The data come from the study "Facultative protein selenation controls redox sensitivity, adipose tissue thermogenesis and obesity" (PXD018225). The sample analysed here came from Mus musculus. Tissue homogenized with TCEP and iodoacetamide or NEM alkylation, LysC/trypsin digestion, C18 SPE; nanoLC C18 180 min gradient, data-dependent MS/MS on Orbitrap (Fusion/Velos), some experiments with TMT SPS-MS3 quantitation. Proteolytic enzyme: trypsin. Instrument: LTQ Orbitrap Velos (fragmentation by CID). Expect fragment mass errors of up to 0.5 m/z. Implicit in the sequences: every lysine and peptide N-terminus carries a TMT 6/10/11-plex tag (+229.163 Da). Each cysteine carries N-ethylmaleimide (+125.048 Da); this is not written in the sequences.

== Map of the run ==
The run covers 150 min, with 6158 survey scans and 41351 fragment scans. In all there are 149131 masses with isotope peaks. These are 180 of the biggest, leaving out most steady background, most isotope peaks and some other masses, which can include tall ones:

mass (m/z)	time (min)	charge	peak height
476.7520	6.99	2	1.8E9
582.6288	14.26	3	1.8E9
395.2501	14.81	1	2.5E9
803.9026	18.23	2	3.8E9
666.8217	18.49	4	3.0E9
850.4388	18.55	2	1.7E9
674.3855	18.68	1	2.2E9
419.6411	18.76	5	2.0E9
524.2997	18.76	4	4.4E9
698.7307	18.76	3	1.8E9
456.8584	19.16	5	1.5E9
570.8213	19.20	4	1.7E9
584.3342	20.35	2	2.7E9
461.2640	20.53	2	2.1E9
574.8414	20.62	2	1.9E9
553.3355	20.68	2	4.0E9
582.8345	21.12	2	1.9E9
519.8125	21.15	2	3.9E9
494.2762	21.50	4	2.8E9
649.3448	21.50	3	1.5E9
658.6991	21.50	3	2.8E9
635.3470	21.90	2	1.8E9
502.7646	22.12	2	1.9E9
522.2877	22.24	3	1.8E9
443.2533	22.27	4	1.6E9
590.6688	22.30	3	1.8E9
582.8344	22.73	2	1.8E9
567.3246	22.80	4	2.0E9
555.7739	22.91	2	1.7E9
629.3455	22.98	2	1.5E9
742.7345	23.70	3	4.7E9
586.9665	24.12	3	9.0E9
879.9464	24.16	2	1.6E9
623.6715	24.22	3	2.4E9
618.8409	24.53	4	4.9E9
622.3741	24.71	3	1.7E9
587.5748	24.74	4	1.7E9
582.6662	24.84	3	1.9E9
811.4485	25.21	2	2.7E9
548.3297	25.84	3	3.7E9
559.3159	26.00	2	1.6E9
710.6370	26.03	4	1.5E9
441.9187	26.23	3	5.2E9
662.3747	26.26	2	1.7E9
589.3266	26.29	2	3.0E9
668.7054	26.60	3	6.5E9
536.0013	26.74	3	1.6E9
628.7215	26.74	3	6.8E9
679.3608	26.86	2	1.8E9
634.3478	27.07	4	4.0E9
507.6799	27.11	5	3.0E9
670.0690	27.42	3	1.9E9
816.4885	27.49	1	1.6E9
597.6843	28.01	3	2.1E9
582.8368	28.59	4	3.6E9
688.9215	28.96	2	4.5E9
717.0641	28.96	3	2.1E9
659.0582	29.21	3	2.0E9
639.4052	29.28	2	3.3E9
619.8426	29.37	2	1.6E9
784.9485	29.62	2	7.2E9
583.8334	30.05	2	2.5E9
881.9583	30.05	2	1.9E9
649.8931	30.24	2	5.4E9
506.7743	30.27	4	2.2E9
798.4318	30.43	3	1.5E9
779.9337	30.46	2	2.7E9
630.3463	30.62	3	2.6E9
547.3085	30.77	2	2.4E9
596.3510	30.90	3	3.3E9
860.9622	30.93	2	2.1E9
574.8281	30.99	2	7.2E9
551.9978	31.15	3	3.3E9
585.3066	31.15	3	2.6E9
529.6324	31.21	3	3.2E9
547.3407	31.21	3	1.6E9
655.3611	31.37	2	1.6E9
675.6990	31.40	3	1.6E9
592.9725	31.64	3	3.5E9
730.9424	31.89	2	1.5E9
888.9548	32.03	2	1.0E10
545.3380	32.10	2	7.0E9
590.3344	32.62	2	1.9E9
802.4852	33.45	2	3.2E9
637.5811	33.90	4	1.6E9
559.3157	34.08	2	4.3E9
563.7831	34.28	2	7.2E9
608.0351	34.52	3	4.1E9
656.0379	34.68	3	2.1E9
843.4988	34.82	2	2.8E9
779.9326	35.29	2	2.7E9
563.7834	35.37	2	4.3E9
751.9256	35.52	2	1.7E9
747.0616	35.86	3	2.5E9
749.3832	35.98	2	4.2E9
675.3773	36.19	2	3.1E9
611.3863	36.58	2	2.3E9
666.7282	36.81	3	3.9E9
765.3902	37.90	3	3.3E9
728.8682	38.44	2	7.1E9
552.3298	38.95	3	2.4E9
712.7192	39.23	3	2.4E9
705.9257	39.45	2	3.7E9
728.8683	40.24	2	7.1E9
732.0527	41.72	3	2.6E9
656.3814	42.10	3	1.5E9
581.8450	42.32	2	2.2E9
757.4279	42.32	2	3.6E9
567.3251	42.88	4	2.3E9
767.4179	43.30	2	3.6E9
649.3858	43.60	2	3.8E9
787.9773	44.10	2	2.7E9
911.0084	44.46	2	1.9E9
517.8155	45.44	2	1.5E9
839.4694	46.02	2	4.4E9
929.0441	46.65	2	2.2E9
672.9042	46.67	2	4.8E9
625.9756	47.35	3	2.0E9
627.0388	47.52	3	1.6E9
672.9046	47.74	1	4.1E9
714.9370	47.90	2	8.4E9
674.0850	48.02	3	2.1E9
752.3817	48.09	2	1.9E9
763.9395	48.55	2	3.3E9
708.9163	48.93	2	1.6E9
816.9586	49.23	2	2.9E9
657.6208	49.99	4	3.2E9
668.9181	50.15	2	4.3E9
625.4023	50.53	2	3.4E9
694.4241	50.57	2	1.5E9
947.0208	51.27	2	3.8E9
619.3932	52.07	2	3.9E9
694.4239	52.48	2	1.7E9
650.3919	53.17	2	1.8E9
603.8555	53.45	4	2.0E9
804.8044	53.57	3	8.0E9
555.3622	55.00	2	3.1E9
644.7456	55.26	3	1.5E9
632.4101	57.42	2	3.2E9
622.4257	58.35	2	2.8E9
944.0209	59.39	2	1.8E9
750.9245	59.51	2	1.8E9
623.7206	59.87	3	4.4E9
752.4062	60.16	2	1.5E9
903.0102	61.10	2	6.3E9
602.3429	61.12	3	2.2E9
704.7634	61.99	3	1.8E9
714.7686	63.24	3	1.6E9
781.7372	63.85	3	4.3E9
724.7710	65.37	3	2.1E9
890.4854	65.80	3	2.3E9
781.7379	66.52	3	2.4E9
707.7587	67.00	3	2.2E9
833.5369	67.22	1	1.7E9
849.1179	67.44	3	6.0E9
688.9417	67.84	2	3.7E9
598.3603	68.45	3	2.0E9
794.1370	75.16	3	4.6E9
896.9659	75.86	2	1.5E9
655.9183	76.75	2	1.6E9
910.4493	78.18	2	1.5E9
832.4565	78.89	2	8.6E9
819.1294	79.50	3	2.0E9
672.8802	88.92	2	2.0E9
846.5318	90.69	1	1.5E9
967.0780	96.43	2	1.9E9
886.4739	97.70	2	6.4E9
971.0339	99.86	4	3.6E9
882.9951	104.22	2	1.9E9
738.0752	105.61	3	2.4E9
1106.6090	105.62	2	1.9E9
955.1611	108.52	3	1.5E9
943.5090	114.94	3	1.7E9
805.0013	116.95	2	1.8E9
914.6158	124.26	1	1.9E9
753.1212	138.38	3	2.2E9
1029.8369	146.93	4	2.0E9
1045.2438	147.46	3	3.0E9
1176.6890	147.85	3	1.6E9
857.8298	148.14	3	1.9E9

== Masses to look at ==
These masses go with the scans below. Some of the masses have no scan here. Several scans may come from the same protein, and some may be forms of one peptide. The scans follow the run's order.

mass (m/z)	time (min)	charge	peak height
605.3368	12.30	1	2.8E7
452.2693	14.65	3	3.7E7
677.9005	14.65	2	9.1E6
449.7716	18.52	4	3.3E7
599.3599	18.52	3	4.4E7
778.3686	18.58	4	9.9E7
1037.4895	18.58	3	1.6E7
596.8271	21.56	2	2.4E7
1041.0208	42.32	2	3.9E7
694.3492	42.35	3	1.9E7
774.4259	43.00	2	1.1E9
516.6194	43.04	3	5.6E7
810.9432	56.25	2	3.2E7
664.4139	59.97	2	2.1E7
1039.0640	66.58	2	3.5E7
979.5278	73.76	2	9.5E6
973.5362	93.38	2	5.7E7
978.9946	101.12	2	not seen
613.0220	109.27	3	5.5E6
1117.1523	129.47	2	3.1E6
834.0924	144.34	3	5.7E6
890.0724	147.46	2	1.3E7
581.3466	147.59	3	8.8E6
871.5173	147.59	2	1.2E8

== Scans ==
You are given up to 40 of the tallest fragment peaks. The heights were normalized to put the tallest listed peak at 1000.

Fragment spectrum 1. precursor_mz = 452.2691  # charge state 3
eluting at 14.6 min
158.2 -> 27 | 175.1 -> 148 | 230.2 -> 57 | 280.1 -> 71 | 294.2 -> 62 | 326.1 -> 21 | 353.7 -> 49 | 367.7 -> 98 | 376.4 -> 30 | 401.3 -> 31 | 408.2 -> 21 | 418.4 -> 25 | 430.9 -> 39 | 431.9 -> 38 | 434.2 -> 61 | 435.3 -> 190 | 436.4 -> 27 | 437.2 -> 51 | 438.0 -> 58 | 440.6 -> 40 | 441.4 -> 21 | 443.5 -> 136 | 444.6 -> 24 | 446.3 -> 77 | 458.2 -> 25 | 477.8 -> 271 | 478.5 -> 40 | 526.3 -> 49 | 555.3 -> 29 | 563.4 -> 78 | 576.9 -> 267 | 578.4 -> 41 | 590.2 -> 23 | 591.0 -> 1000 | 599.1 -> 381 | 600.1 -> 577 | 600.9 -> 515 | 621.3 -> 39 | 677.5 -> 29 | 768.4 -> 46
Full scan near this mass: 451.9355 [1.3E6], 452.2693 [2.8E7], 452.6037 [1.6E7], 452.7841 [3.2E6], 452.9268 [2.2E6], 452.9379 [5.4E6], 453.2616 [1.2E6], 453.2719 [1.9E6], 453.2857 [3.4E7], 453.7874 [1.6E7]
Peak labels:
| m/z | ion |
|---|---|
| 175.1 | y1 |
| 401.3 | y3 |
| 458.2 | y4 |
| 621.3 | y5 |
| 768.4 | y6 |
| 367.7 | b2 2+ |
| 477.8 | b4 2+ |
| 591.0 | b6 2+ |
Candidate sequences:
1. KFYGPER, probability 99%
Protein: Peroxiredoxin-like 2A (Prxl2a, Q9CYH2)

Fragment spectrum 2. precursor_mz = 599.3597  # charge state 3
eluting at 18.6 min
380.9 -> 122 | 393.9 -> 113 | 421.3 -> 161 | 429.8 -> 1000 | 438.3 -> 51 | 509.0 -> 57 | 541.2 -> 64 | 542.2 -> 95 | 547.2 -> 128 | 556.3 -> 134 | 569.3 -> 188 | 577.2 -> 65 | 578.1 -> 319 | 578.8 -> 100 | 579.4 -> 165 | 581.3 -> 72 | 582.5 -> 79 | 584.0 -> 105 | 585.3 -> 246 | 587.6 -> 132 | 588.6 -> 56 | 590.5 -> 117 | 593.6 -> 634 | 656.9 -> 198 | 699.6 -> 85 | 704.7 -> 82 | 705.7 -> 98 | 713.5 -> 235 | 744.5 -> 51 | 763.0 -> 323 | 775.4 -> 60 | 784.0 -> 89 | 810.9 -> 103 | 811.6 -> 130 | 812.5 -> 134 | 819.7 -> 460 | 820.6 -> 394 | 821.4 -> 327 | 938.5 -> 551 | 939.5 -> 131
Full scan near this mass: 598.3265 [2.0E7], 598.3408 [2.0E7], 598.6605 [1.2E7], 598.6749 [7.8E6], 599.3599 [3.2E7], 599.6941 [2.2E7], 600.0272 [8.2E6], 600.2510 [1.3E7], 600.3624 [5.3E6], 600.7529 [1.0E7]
Peak labels:
| m/z | ion |
|---|---|
| 775.4 | y6 |
| 938.5 | y7 |
| 705.7 | y9 2+ |
| 429.8 | b3 2+ |
| 656.9 | b6 2+ |
| 713.5 | b7 2+ |
| 763.0 | b8 2+ |
| 811.6 | b9 2+ |
| 584.0 | b5-H2O 2+ |
| 593.6 | parent-H2O 3+ |
| 939.5 | y7 iso1 |
Candidate sequences:
1. RKDYYQIVPR, probability 99%
Protein: Protein O-glucosyltransferase 1 (Poglut1, Q8BYB9)

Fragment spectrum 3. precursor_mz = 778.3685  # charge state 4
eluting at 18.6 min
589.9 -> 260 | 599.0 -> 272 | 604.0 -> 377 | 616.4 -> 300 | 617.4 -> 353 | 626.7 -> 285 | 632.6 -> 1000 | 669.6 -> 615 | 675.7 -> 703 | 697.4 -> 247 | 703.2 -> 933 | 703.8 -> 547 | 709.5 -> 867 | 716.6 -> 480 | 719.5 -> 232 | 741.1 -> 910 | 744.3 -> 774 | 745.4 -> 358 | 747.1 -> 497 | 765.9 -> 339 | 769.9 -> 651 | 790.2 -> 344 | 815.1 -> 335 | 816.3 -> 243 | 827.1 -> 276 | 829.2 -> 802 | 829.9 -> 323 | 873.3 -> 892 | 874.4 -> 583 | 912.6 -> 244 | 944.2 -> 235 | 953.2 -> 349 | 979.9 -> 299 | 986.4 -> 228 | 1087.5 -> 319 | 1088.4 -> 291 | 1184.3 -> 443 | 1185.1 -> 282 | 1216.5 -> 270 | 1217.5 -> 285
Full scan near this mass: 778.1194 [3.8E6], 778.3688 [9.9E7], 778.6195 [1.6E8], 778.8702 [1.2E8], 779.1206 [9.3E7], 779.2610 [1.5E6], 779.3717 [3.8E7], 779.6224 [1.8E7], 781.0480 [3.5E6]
Peak labels:
| m/z | ion |
|---|---|
| 873.3 | y7 |
| 986.4 | y8 |
| 1087.5 | y9 |
| 1216.5 | y10 |
| 953.2 | y17 2+ |
| 719.5 | y20 3+ |
| 1184.3 | y23 2+ |
| 616.4 | b4 |
| 744.3 | b5 |
| 604.0 | b11 2+ |
| 716.6 | b14 2+ |
| 829.2 | b16 2+ |
| 599.0 | b17 3+ |
| 632.6 | b18 3+ or b12 2+ |
| 745.4 | b5 iso1 |
| 874.4 | y7 iso1 |
Candidate sequences:
1. GEAEQPGGGGHGPAPQHTETLGFYESDR, probability 99%
Protein: Transmembrane anterior posterior transformation protein 1 (Tapt1, Q4VBD2)

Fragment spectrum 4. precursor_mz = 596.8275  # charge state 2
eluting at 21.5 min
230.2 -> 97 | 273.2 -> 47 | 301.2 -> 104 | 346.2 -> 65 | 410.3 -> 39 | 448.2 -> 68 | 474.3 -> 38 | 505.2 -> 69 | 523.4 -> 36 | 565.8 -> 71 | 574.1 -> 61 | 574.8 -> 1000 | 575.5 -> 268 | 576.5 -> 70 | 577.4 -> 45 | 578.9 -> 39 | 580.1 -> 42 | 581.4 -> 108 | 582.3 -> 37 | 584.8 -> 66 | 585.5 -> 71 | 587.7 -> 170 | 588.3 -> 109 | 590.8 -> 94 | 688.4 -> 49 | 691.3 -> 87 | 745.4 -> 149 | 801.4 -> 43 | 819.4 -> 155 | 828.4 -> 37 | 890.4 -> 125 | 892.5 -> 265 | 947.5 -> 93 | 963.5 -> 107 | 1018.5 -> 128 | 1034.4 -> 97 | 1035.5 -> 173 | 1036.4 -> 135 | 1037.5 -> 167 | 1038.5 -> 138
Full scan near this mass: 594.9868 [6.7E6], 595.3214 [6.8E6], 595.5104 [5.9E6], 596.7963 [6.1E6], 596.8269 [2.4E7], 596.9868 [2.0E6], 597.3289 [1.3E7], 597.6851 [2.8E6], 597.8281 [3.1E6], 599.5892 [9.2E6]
Peak labels:
| m/z | ion |
|---|---|
| 688.4 | y6 |
| 745.4 | y7 |
| 892.5 | y8 |
| 301.2 | b1 |
| 448.2 | b2 |
| 505.2 | b3 |
| 691.3 | b4 |
| 819.4 | b5 |
| 890.4 | b6 |
| 947.5 | b7 |
| 1018.5 | b8 |
| 801.4 | b5-H2O |
| 273.2 | a1 |
| 587.7 | parent-H2O 2+ |
Candidate sequences:
1. AFGWQAGAR, probability 99%
Protein: Progestin and adipoQ receptor family member 4 (Paqr4, Q9JJE4)

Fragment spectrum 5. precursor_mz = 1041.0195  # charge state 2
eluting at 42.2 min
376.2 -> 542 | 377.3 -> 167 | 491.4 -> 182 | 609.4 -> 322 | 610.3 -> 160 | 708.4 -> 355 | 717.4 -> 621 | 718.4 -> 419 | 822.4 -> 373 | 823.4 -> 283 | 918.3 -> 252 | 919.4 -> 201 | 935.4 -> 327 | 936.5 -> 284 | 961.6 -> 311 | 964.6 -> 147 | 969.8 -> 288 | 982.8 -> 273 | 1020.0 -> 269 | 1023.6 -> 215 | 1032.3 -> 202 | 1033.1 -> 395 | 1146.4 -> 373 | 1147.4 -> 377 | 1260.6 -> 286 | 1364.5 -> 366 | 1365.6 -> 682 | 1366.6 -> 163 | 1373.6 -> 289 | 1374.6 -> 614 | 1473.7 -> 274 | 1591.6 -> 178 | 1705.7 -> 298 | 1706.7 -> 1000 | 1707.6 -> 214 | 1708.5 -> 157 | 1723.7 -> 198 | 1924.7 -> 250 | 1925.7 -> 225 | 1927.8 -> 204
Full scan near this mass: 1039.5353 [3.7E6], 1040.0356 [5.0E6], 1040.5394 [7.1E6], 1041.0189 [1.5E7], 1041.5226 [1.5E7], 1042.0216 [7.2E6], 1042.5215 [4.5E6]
Peak labels:
| m/z | ion |
|---|---|
| 376.2 | y1 |
| 491.4 | y2 |
| 717.4 | y4 |
| 918.3 | y6 |
| 1146.4 | y7 |
| 1373.6 | y9 |
| 609.4 | b3 |
| 708.4 | b4 |
| 822.4 | b5 |
| 935.4 | b6 |
| 1364.5 | b9 |
| 1705.7 | b12 |
| 1032.3 | parent-H2O 2+ |
| 377.3 | y1 iso1 |
| 610.3 | b3 iso1 |
Candidate sequences:
1. ESYVNLCSNPEDK, probability 99%
Protein: Cullin-5 (Cul5, Q9D5V5)

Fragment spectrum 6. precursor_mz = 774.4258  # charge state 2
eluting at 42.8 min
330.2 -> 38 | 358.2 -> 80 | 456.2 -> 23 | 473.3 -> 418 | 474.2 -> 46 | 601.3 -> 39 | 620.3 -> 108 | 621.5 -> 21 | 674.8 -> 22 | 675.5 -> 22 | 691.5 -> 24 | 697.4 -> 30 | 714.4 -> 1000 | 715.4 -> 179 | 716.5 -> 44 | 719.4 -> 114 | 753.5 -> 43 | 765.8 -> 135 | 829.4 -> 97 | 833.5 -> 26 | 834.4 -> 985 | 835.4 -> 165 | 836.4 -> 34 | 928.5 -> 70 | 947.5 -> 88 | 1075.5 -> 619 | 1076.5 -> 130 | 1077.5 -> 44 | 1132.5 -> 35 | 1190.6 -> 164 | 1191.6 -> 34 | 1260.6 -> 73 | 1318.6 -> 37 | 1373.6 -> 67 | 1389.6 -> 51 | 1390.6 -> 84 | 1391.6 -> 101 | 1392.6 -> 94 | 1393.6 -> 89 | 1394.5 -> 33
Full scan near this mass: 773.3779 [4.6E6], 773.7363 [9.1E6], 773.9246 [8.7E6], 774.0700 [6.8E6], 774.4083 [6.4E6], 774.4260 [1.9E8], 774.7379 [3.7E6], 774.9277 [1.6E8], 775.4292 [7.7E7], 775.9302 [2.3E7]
Peak labels:
| m/z | ion |
|---|---|
| 601.3 | y5 |
| 714.4 | y6 |
| 829.4 | y7 |
| 928.5 | y8 |
| 1075.5 | y9 |
| 1190.6 | y10 |
| 358.2 | b1 |
| 620.3 | b3 |
| 719.4 | b4 |
| 834.4 | b5 |
| 947.5 | b6 |
| 1132.5 | b8 |
| 1260.6 | b9 |
| 1373.6 | b10 |
| 697.4 | y6-NH3 |
| 330.2 | a1 |
| 473.3 | y4 or b2 |
| 621.5 | b3 iso1 |
| 715.4 | y6 iso1 |
| 835.4 | b5 iso1 |
| 1076.5 | y9 iso1 |
| 1191.6 | y10 iso1 |
Candidate sequences:
1. QDFVDLQGQLR, probability 99%
Protein: Carnitine O-acetyltransferase (Crat, P47934)

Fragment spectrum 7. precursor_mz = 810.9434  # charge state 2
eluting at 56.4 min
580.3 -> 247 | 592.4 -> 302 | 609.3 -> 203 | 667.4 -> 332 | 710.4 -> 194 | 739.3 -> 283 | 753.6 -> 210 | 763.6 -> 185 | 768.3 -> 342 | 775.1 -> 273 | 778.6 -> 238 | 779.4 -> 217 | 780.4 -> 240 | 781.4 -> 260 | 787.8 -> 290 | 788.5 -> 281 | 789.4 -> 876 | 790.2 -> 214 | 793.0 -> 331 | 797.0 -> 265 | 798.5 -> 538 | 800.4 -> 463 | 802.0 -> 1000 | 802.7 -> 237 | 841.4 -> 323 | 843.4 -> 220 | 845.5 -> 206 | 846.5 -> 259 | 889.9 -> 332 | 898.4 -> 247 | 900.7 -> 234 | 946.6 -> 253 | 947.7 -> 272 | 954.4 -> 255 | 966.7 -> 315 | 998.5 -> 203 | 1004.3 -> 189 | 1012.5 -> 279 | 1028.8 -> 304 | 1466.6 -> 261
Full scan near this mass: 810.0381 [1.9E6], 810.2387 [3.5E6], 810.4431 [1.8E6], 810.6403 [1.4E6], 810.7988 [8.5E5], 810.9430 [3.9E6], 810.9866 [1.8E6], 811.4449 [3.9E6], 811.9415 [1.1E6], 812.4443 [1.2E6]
Peak labels:
| m/z | ion |
|---|---|
| 580.3 | y3 |
| 667.4 | y4 |
| 780.4 | y5 |
| 1012.5 | y7 |
| 609.3 | b3 |
| 710.4 | b4 |
| 841.4 | b5 |
| 954.4 | b6 |
| 802.0 | parent-H2O 2+ |
Candidate sequences:
1. SYETMLSFGK, probability 99%
Protein: Receptor expression-enhancing protein 4 (Reep4, Q8K072)

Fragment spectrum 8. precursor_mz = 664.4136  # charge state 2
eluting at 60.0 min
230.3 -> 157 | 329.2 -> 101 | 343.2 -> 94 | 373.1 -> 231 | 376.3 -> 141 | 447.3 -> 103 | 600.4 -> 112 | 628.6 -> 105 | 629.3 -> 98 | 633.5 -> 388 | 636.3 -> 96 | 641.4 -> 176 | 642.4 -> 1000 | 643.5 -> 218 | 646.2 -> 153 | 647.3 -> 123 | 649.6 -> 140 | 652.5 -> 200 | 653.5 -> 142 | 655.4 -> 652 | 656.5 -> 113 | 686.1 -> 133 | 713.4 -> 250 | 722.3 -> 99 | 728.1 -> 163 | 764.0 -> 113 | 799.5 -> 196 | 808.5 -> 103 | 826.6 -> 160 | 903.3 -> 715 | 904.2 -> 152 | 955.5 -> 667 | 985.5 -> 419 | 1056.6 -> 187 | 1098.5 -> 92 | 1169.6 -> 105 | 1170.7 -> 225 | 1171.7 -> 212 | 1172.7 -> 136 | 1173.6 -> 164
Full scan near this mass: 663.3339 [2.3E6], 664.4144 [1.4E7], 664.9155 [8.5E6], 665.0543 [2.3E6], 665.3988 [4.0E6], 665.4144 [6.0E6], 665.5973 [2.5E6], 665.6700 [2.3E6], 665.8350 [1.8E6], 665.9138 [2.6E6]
Peak labels:
| m/z | ion |
|---|---|
| 373.1 | y3 |
| 985.5 | y9 |
| 343.2 | b1 |
| 600.4 | b4 |
| 713.4 | b5 |
| 826.6 | b6 |
| 955.5 | b7 |
| 1056.6 | b8 |
| 808.5 | b6-H2O |
| 655.4 | parent-H2O 2+ |
Candidate sequences:
1. IGSILLETPR, probability 99%
Protein: ATP-dependent RNA helicase DHX58 (Dhx58, Q99J87)

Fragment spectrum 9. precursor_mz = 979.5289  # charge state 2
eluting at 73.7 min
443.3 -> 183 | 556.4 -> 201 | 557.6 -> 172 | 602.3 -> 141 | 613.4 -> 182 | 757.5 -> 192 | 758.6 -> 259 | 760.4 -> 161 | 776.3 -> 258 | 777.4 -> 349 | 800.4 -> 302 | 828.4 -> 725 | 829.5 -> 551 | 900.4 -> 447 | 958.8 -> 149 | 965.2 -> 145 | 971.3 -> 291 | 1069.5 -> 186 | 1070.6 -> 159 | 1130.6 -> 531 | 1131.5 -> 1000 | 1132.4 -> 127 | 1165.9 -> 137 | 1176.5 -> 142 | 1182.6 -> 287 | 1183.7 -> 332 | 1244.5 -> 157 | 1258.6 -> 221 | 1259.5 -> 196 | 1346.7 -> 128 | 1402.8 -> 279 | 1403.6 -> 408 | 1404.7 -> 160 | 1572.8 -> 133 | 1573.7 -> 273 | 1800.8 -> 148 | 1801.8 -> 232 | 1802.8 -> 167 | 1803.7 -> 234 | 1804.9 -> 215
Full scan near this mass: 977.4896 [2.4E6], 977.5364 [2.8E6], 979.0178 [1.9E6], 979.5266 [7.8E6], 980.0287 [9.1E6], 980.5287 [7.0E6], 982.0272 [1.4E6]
Peak labels:
| m/z | ion |
|---|---|
| 776.3 | y5 |
| 1130.6 | y9 |
| 1258.6 | y11 |
| 1402.8 | y13 |
| 758.6 | y14 2+ |
| 1572.8 | y15 |
| 443.3 | b3 |
| 556.4 | b4 |
| 613.4 | b5 |
| 757.5 | b7 |
| 828.4 | b8 |
| 1069.5 | b11 |
| 1182.6 | b12 |
| 971.3 | parent-NH3 2+ |
| 1070.6 | b11 iso1 |
| 1259.5 | y11 iso1 |
Candidate sequences:
1. GVGLGSGAPGSLPCYLR, probability 99%
Protein: Progestin and adipoQ receptor family member 4 (Paqr4, Q9JJE4)

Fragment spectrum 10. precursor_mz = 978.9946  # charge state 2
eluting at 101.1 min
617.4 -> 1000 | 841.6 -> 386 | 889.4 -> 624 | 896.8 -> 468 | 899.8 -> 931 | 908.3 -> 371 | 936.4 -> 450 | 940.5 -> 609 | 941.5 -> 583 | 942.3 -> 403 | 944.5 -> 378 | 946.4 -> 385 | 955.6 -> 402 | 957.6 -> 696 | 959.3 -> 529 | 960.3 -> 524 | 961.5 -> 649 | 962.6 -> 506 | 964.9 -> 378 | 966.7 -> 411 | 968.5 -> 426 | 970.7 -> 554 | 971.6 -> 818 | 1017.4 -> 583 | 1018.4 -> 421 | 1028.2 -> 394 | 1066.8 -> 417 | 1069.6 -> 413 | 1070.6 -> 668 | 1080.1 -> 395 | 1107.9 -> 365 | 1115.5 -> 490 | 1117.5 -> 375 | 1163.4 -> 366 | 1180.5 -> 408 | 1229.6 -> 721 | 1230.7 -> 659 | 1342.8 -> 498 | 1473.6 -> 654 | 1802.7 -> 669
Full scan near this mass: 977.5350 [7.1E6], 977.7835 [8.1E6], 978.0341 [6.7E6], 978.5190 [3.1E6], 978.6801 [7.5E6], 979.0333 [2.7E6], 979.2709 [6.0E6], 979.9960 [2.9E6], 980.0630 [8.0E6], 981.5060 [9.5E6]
Peak labels:
| m/z | ion |
|---|---|
| 1017.4 | y7 |
| 1229.6 | y9 |
| 841.6 | b6 |
| 940.5 | b7 |
| 1069.6 | b8 |
| 1018.4 | y7 iso1 |
| 1230.7 | y9 iso1 |
Candidate sequences:
1. AALNELVECVGCTR, probability 90%
Protein: Serine/threonine-protein phosphatase 2A 56 kDa regulatory subunit beta isoform (Ppp2r5b, Q6PD28)

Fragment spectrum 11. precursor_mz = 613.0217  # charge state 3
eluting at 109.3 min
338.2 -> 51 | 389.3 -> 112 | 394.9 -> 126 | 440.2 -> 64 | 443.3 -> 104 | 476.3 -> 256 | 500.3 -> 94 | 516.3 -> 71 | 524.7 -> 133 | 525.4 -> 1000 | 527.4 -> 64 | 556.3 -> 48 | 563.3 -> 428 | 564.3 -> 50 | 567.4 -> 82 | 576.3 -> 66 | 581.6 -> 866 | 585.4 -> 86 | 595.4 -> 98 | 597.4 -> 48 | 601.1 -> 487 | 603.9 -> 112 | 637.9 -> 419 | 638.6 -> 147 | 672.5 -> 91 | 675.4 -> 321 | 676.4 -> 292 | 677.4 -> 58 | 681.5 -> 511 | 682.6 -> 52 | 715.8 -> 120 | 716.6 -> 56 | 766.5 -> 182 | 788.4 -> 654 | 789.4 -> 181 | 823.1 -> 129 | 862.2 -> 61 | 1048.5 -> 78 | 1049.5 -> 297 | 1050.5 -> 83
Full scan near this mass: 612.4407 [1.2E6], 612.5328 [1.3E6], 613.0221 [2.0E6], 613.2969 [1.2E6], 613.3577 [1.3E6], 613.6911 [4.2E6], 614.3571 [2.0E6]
Peak labels:
| m/z | ion |
|---|---|
| 389.3 | y3 |
| 476.3 | y4 |
| 563.3 | y5 |
| 676.4 | y6 |
| 1049.5 | y9 |
| 525.4 | y9 2+ |
| 576.3 | b4 |
| 675.4 | b5 |
| 788.4 | b6 |
| 443.3 | b7 2+ |
| 1048.5 | b8 |
| 524.7 | b8 2+ |
| 637.9 | b10 2+ |
| 681.5 | b11 2+ |
| 672.5 | b11-H2O 2+ |
| 715.8 | b12-H2O 2+ |
| 766.5 | b13-H2O 2+ |
| 823.1 | b14-H2O 2+ |
| 394.9 | b6 2+ or y7 2+ |
| 581.6 | b9 2+ or y10 2+ |
| 564.3 | y5 iso1 |
| 677.4 | y6 iso1 |
| 1050.5 | y9 iso1 |
Candidate sequences:
1. AGSMVLPYILSSTLR, probability 99%
Protein: Dedicator of cytokinesis protein 5 (Dock5, B2RY04)

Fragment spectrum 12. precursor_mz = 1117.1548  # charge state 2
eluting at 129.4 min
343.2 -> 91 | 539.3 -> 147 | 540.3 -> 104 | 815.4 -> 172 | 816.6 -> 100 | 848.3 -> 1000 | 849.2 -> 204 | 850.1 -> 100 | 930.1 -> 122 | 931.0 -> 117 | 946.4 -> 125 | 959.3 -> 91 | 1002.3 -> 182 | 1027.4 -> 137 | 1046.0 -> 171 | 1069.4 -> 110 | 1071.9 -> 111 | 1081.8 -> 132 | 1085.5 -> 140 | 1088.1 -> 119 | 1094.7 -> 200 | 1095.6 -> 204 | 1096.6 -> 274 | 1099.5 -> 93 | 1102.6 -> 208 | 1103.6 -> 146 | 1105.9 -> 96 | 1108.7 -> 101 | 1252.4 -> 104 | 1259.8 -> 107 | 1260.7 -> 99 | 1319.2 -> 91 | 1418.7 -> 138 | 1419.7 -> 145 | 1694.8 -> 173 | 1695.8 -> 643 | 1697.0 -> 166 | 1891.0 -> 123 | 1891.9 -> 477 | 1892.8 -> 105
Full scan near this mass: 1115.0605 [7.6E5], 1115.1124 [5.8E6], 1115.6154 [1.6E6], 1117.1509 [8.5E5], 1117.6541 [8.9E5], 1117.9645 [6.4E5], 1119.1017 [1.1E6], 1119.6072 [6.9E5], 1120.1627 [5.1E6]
Peak labels:
| m/z | ion |
|---|---|
| 815.4 | y4 |
| 1259.8 | y8 |
| 1694.8 | y12 |
| 848.3 | y12 2+ |
| 1891.0 | y14 |
| 343.2 | b1 |
| 539.3 | b3 |
| 1103.6 | b8 |
| 1418.7 | b11 |
| 816.6 | y4 iso1 |
| 1260.7 | y8 iso1 |
| 1419.7 | b11 iso1 |
Candidate sequences:
1. LPVPPLQQ[Deamidated]SLDYYLK, probability 60%
Protein: Carnitine O-acetyltransferase (Crat, P47934), if the peptide is right

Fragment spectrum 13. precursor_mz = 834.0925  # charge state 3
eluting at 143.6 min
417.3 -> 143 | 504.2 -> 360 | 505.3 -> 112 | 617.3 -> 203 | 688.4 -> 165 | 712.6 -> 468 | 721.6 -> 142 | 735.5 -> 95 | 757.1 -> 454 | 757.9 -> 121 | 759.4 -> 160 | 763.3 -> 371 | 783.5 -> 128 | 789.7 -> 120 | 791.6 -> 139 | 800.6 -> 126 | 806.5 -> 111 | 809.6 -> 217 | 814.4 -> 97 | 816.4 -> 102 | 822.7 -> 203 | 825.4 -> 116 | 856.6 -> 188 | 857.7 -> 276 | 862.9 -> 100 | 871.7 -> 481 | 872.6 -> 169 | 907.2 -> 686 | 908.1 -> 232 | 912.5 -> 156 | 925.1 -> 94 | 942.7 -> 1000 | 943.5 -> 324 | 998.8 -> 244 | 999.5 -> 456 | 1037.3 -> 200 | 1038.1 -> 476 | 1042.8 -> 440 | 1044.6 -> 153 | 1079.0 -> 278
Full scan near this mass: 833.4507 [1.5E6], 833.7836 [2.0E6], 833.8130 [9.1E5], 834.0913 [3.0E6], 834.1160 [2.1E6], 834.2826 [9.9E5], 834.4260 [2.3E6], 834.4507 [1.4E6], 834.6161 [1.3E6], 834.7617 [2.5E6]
Peak labels:
| m/z | ion |
|---|---|
| 417.3 | y3 |
| 504.2 | y4 |
| 617.3 | y5 |
| 688.4 | y6 |
| 759.4 | y7 |
| 1079.0 | y21 2+ |
| 1037.3 | b7 |
| 721.6 | b11 2+ |
| 757.1 | b12 2+ |
| 800.6 | b13 2+ |
| 871.7 | b15 2+ |
| 907.2 | b16 2+ |
| 942.7 | b17 2+ |
| 999.5 | b18 2+ |
| 1042.8 | b19 2+ |
| 712.6 | b11-H2O 2+ |
| 505.3 | y4 iso1 |
Candidate sequences:
1. N[Deamidated]FESLSEAFSVASAAAALSQNR, probability 80%
Protein: Dolichyl-diphosphooligosaccharide--protein glycosyltransferase subunit 2 (Rpn2, Q9DBG6), if the peptide is right

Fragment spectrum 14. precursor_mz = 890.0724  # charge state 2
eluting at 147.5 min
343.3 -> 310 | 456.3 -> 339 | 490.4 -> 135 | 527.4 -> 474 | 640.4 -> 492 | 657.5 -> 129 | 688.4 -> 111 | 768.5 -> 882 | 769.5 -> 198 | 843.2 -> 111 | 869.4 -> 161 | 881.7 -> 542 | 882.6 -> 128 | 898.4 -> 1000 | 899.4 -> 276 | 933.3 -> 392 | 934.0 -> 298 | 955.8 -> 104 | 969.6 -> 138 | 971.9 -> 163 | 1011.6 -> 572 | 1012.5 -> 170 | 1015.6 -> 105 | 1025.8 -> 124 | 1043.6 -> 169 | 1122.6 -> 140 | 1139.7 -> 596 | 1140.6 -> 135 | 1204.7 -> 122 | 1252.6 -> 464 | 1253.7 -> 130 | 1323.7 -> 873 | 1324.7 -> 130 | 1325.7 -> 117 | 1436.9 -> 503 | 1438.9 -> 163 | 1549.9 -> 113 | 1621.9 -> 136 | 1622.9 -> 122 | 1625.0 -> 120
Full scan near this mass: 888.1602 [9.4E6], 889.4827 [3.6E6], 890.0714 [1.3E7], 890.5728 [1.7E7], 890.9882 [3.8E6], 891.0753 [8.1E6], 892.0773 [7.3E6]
Peak labels:
| m/z | ion |
|---|---|
| 688.4 | y6 |
| 898.4 | y8 |
| 1011.6 | y9 |
| 1139.7 | y10 |
| 1252.6 | y11 |
| 1323.7 | y12 |
| 1436.9 | y13 |
| 343.3 | b1 |
| 456.3 | b2 |
| 527.4 | b3 |
| 640.4 | b4 |
| 768.5 | b5 |
| 1204.7 | b9 |
| 1122.6 | y10-NH3 |
| 769.5 | b5 iso1 |
| 899.4 | y8 iso1 |
| 1012.5 | y9 iso1 |
| 1140.6 | y10 iso1 |
| 1253.7 | y11 iso1 |
| 1324.7 | y12 iso1 |
Candidate sequences:
1. LIALQIPLLTEGIR, probability 99%
Protein: Dedicator of cytokinesis protein 5 (Dock5, B2RY04)

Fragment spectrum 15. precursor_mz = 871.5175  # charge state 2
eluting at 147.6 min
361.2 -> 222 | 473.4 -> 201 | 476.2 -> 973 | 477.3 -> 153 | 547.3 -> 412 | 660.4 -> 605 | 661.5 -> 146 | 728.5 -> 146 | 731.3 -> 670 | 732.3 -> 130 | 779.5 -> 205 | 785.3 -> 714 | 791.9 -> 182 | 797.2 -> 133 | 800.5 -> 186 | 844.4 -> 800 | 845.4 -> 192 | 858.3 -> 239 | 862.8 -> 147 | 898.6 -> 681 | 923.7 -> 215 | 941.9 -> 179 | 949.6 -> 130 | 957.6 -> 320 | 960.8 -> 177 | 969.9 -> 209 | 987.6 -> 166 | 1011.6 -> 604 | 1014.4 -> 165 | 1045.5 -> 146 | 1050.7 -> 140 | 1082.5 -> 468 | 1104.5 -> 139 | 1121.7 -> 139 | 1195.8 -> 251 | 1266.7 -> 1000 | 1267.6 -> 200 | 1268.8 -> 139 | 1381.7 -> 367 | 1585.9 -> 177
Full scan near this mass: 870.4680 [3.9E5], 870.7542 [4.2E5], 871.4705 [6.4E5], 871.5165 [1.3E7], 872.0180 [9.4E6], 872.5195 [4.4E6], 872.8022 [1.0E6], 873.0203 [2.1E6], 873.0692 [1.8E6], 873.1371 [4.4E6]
Peak labels:
| m/z | ion |
|---|---|
| 728.5 | y7 |
| 785.3 | y8 |
| 898.6 | y9 |
| 1011.6 | y10 |
| 1082.5 | y11 |
| 1195.8 | y12 |
| 1266.7 | y13 |
| 1381.7 | y14 |
| 361.2 | b1 |
| 476.2 | b2 |
| 547.3 | b3 |
| 660.4 | b4 |
| 731.3 | b5 |
| 844.4 | b6 |
| 957.6 | b7 |
| 1014.4 | b8 |
| 862.8 | parent-H2O 2+ |
| 477.3 | b2 iso1 |
| 661.5 | b4 iso1 |
| 732.3 | b5 iso1 |
| 845.4 | b6 iso1 |
| 1267.6 | y13 iso1 |
Candidate sequences:
1. MDALALLGGLVNVAR, probability 99%
Protein: Progestin and adipoQ receptor family member 4 (Paqr4, Q9JJE4)

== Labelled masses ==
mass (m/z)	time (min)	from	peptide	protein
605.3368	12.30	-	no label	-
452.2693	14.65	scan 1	KFYGPER	Prxl2a
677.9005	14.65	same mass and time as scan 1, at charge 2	KFYGPER	Prxl2a
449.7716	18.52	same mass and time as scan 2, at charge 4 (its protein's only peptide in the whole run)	RKDYYQIVPR	Poglut1 (rests on one peptide)
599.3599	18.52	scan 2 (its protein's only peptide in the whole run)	RKDYYQIVPR	Poglut1 (rests on one peptide)
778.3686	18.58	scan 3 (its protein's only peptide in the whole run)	GEAEQPGGGGHGPAPQHTETLGFYESDR	Tapt1 (rests on one peptide)
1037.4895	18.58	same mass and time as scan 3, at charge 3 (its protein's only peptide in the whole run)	GEAEQPGGGGHGPAPQHTETLGFYESDR	Tapt1 (rests on one peptide)
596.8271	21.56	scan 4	AFGWQAGAR	Paqr4
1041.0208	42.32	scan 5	ESYVNLCSNPEDK	Cul5
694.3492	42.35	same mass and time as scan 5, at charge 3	ESYVNLCSNPEDK	Cul5
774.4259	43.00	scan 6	QDFVDLQGQLR	Crat
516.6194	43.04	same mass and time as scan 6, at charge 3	QDFVDLQGQLR	Crat
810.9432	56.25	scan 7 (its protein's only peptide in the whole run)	SYETMLSFGK	Reep4 (rests on one peptide)
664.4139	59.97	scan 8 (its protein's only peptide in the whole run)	IGSILLETPR	Dhx58 (rests on one peptide)
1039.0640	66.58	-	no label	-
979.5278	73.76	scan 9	GVGLGSGAPGSLPCYLR	Paqr4
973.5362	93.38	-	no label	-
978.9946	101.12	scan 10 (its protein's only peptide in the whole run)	AALNELVECVGCTR	Ppp2r5b (rests on one peptide)
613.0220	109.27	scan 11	AGSMVLPYILSSTLR	Dock5
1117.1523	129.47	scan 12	LPVPPLQQ[Deamidated]SLDYYLK (uncertain)	Crat, if the peptide is right
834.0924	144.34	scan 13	N[Deamidated]FESLSEAFSVASAAAALSQNR (uncertain)	Rpn2, if the peptide is right
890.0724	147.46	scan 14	LIALQIPLLTEGIR	Dock5
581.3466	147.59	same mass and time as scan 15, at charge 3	MDALALLGGLVNVAR	Paqr4
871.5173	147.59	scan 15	MDALALLGGLVNVAR	Paqr4

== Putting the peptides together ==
- Scans 4, 9 and 15: 3 peptides of Progestin and adipoQ receptor family member 4 (Paqr4, Q9JJE4). These scans cover residues 176-184 and 192-223 of its 273 residues.
- Scans 11 and 14: 2 peptides of Dedicator of cytokinesis protein 5 (Dock5, B2RY04). These scans cover residues 1592-1605 and 1654-1668 of its 1868 residues.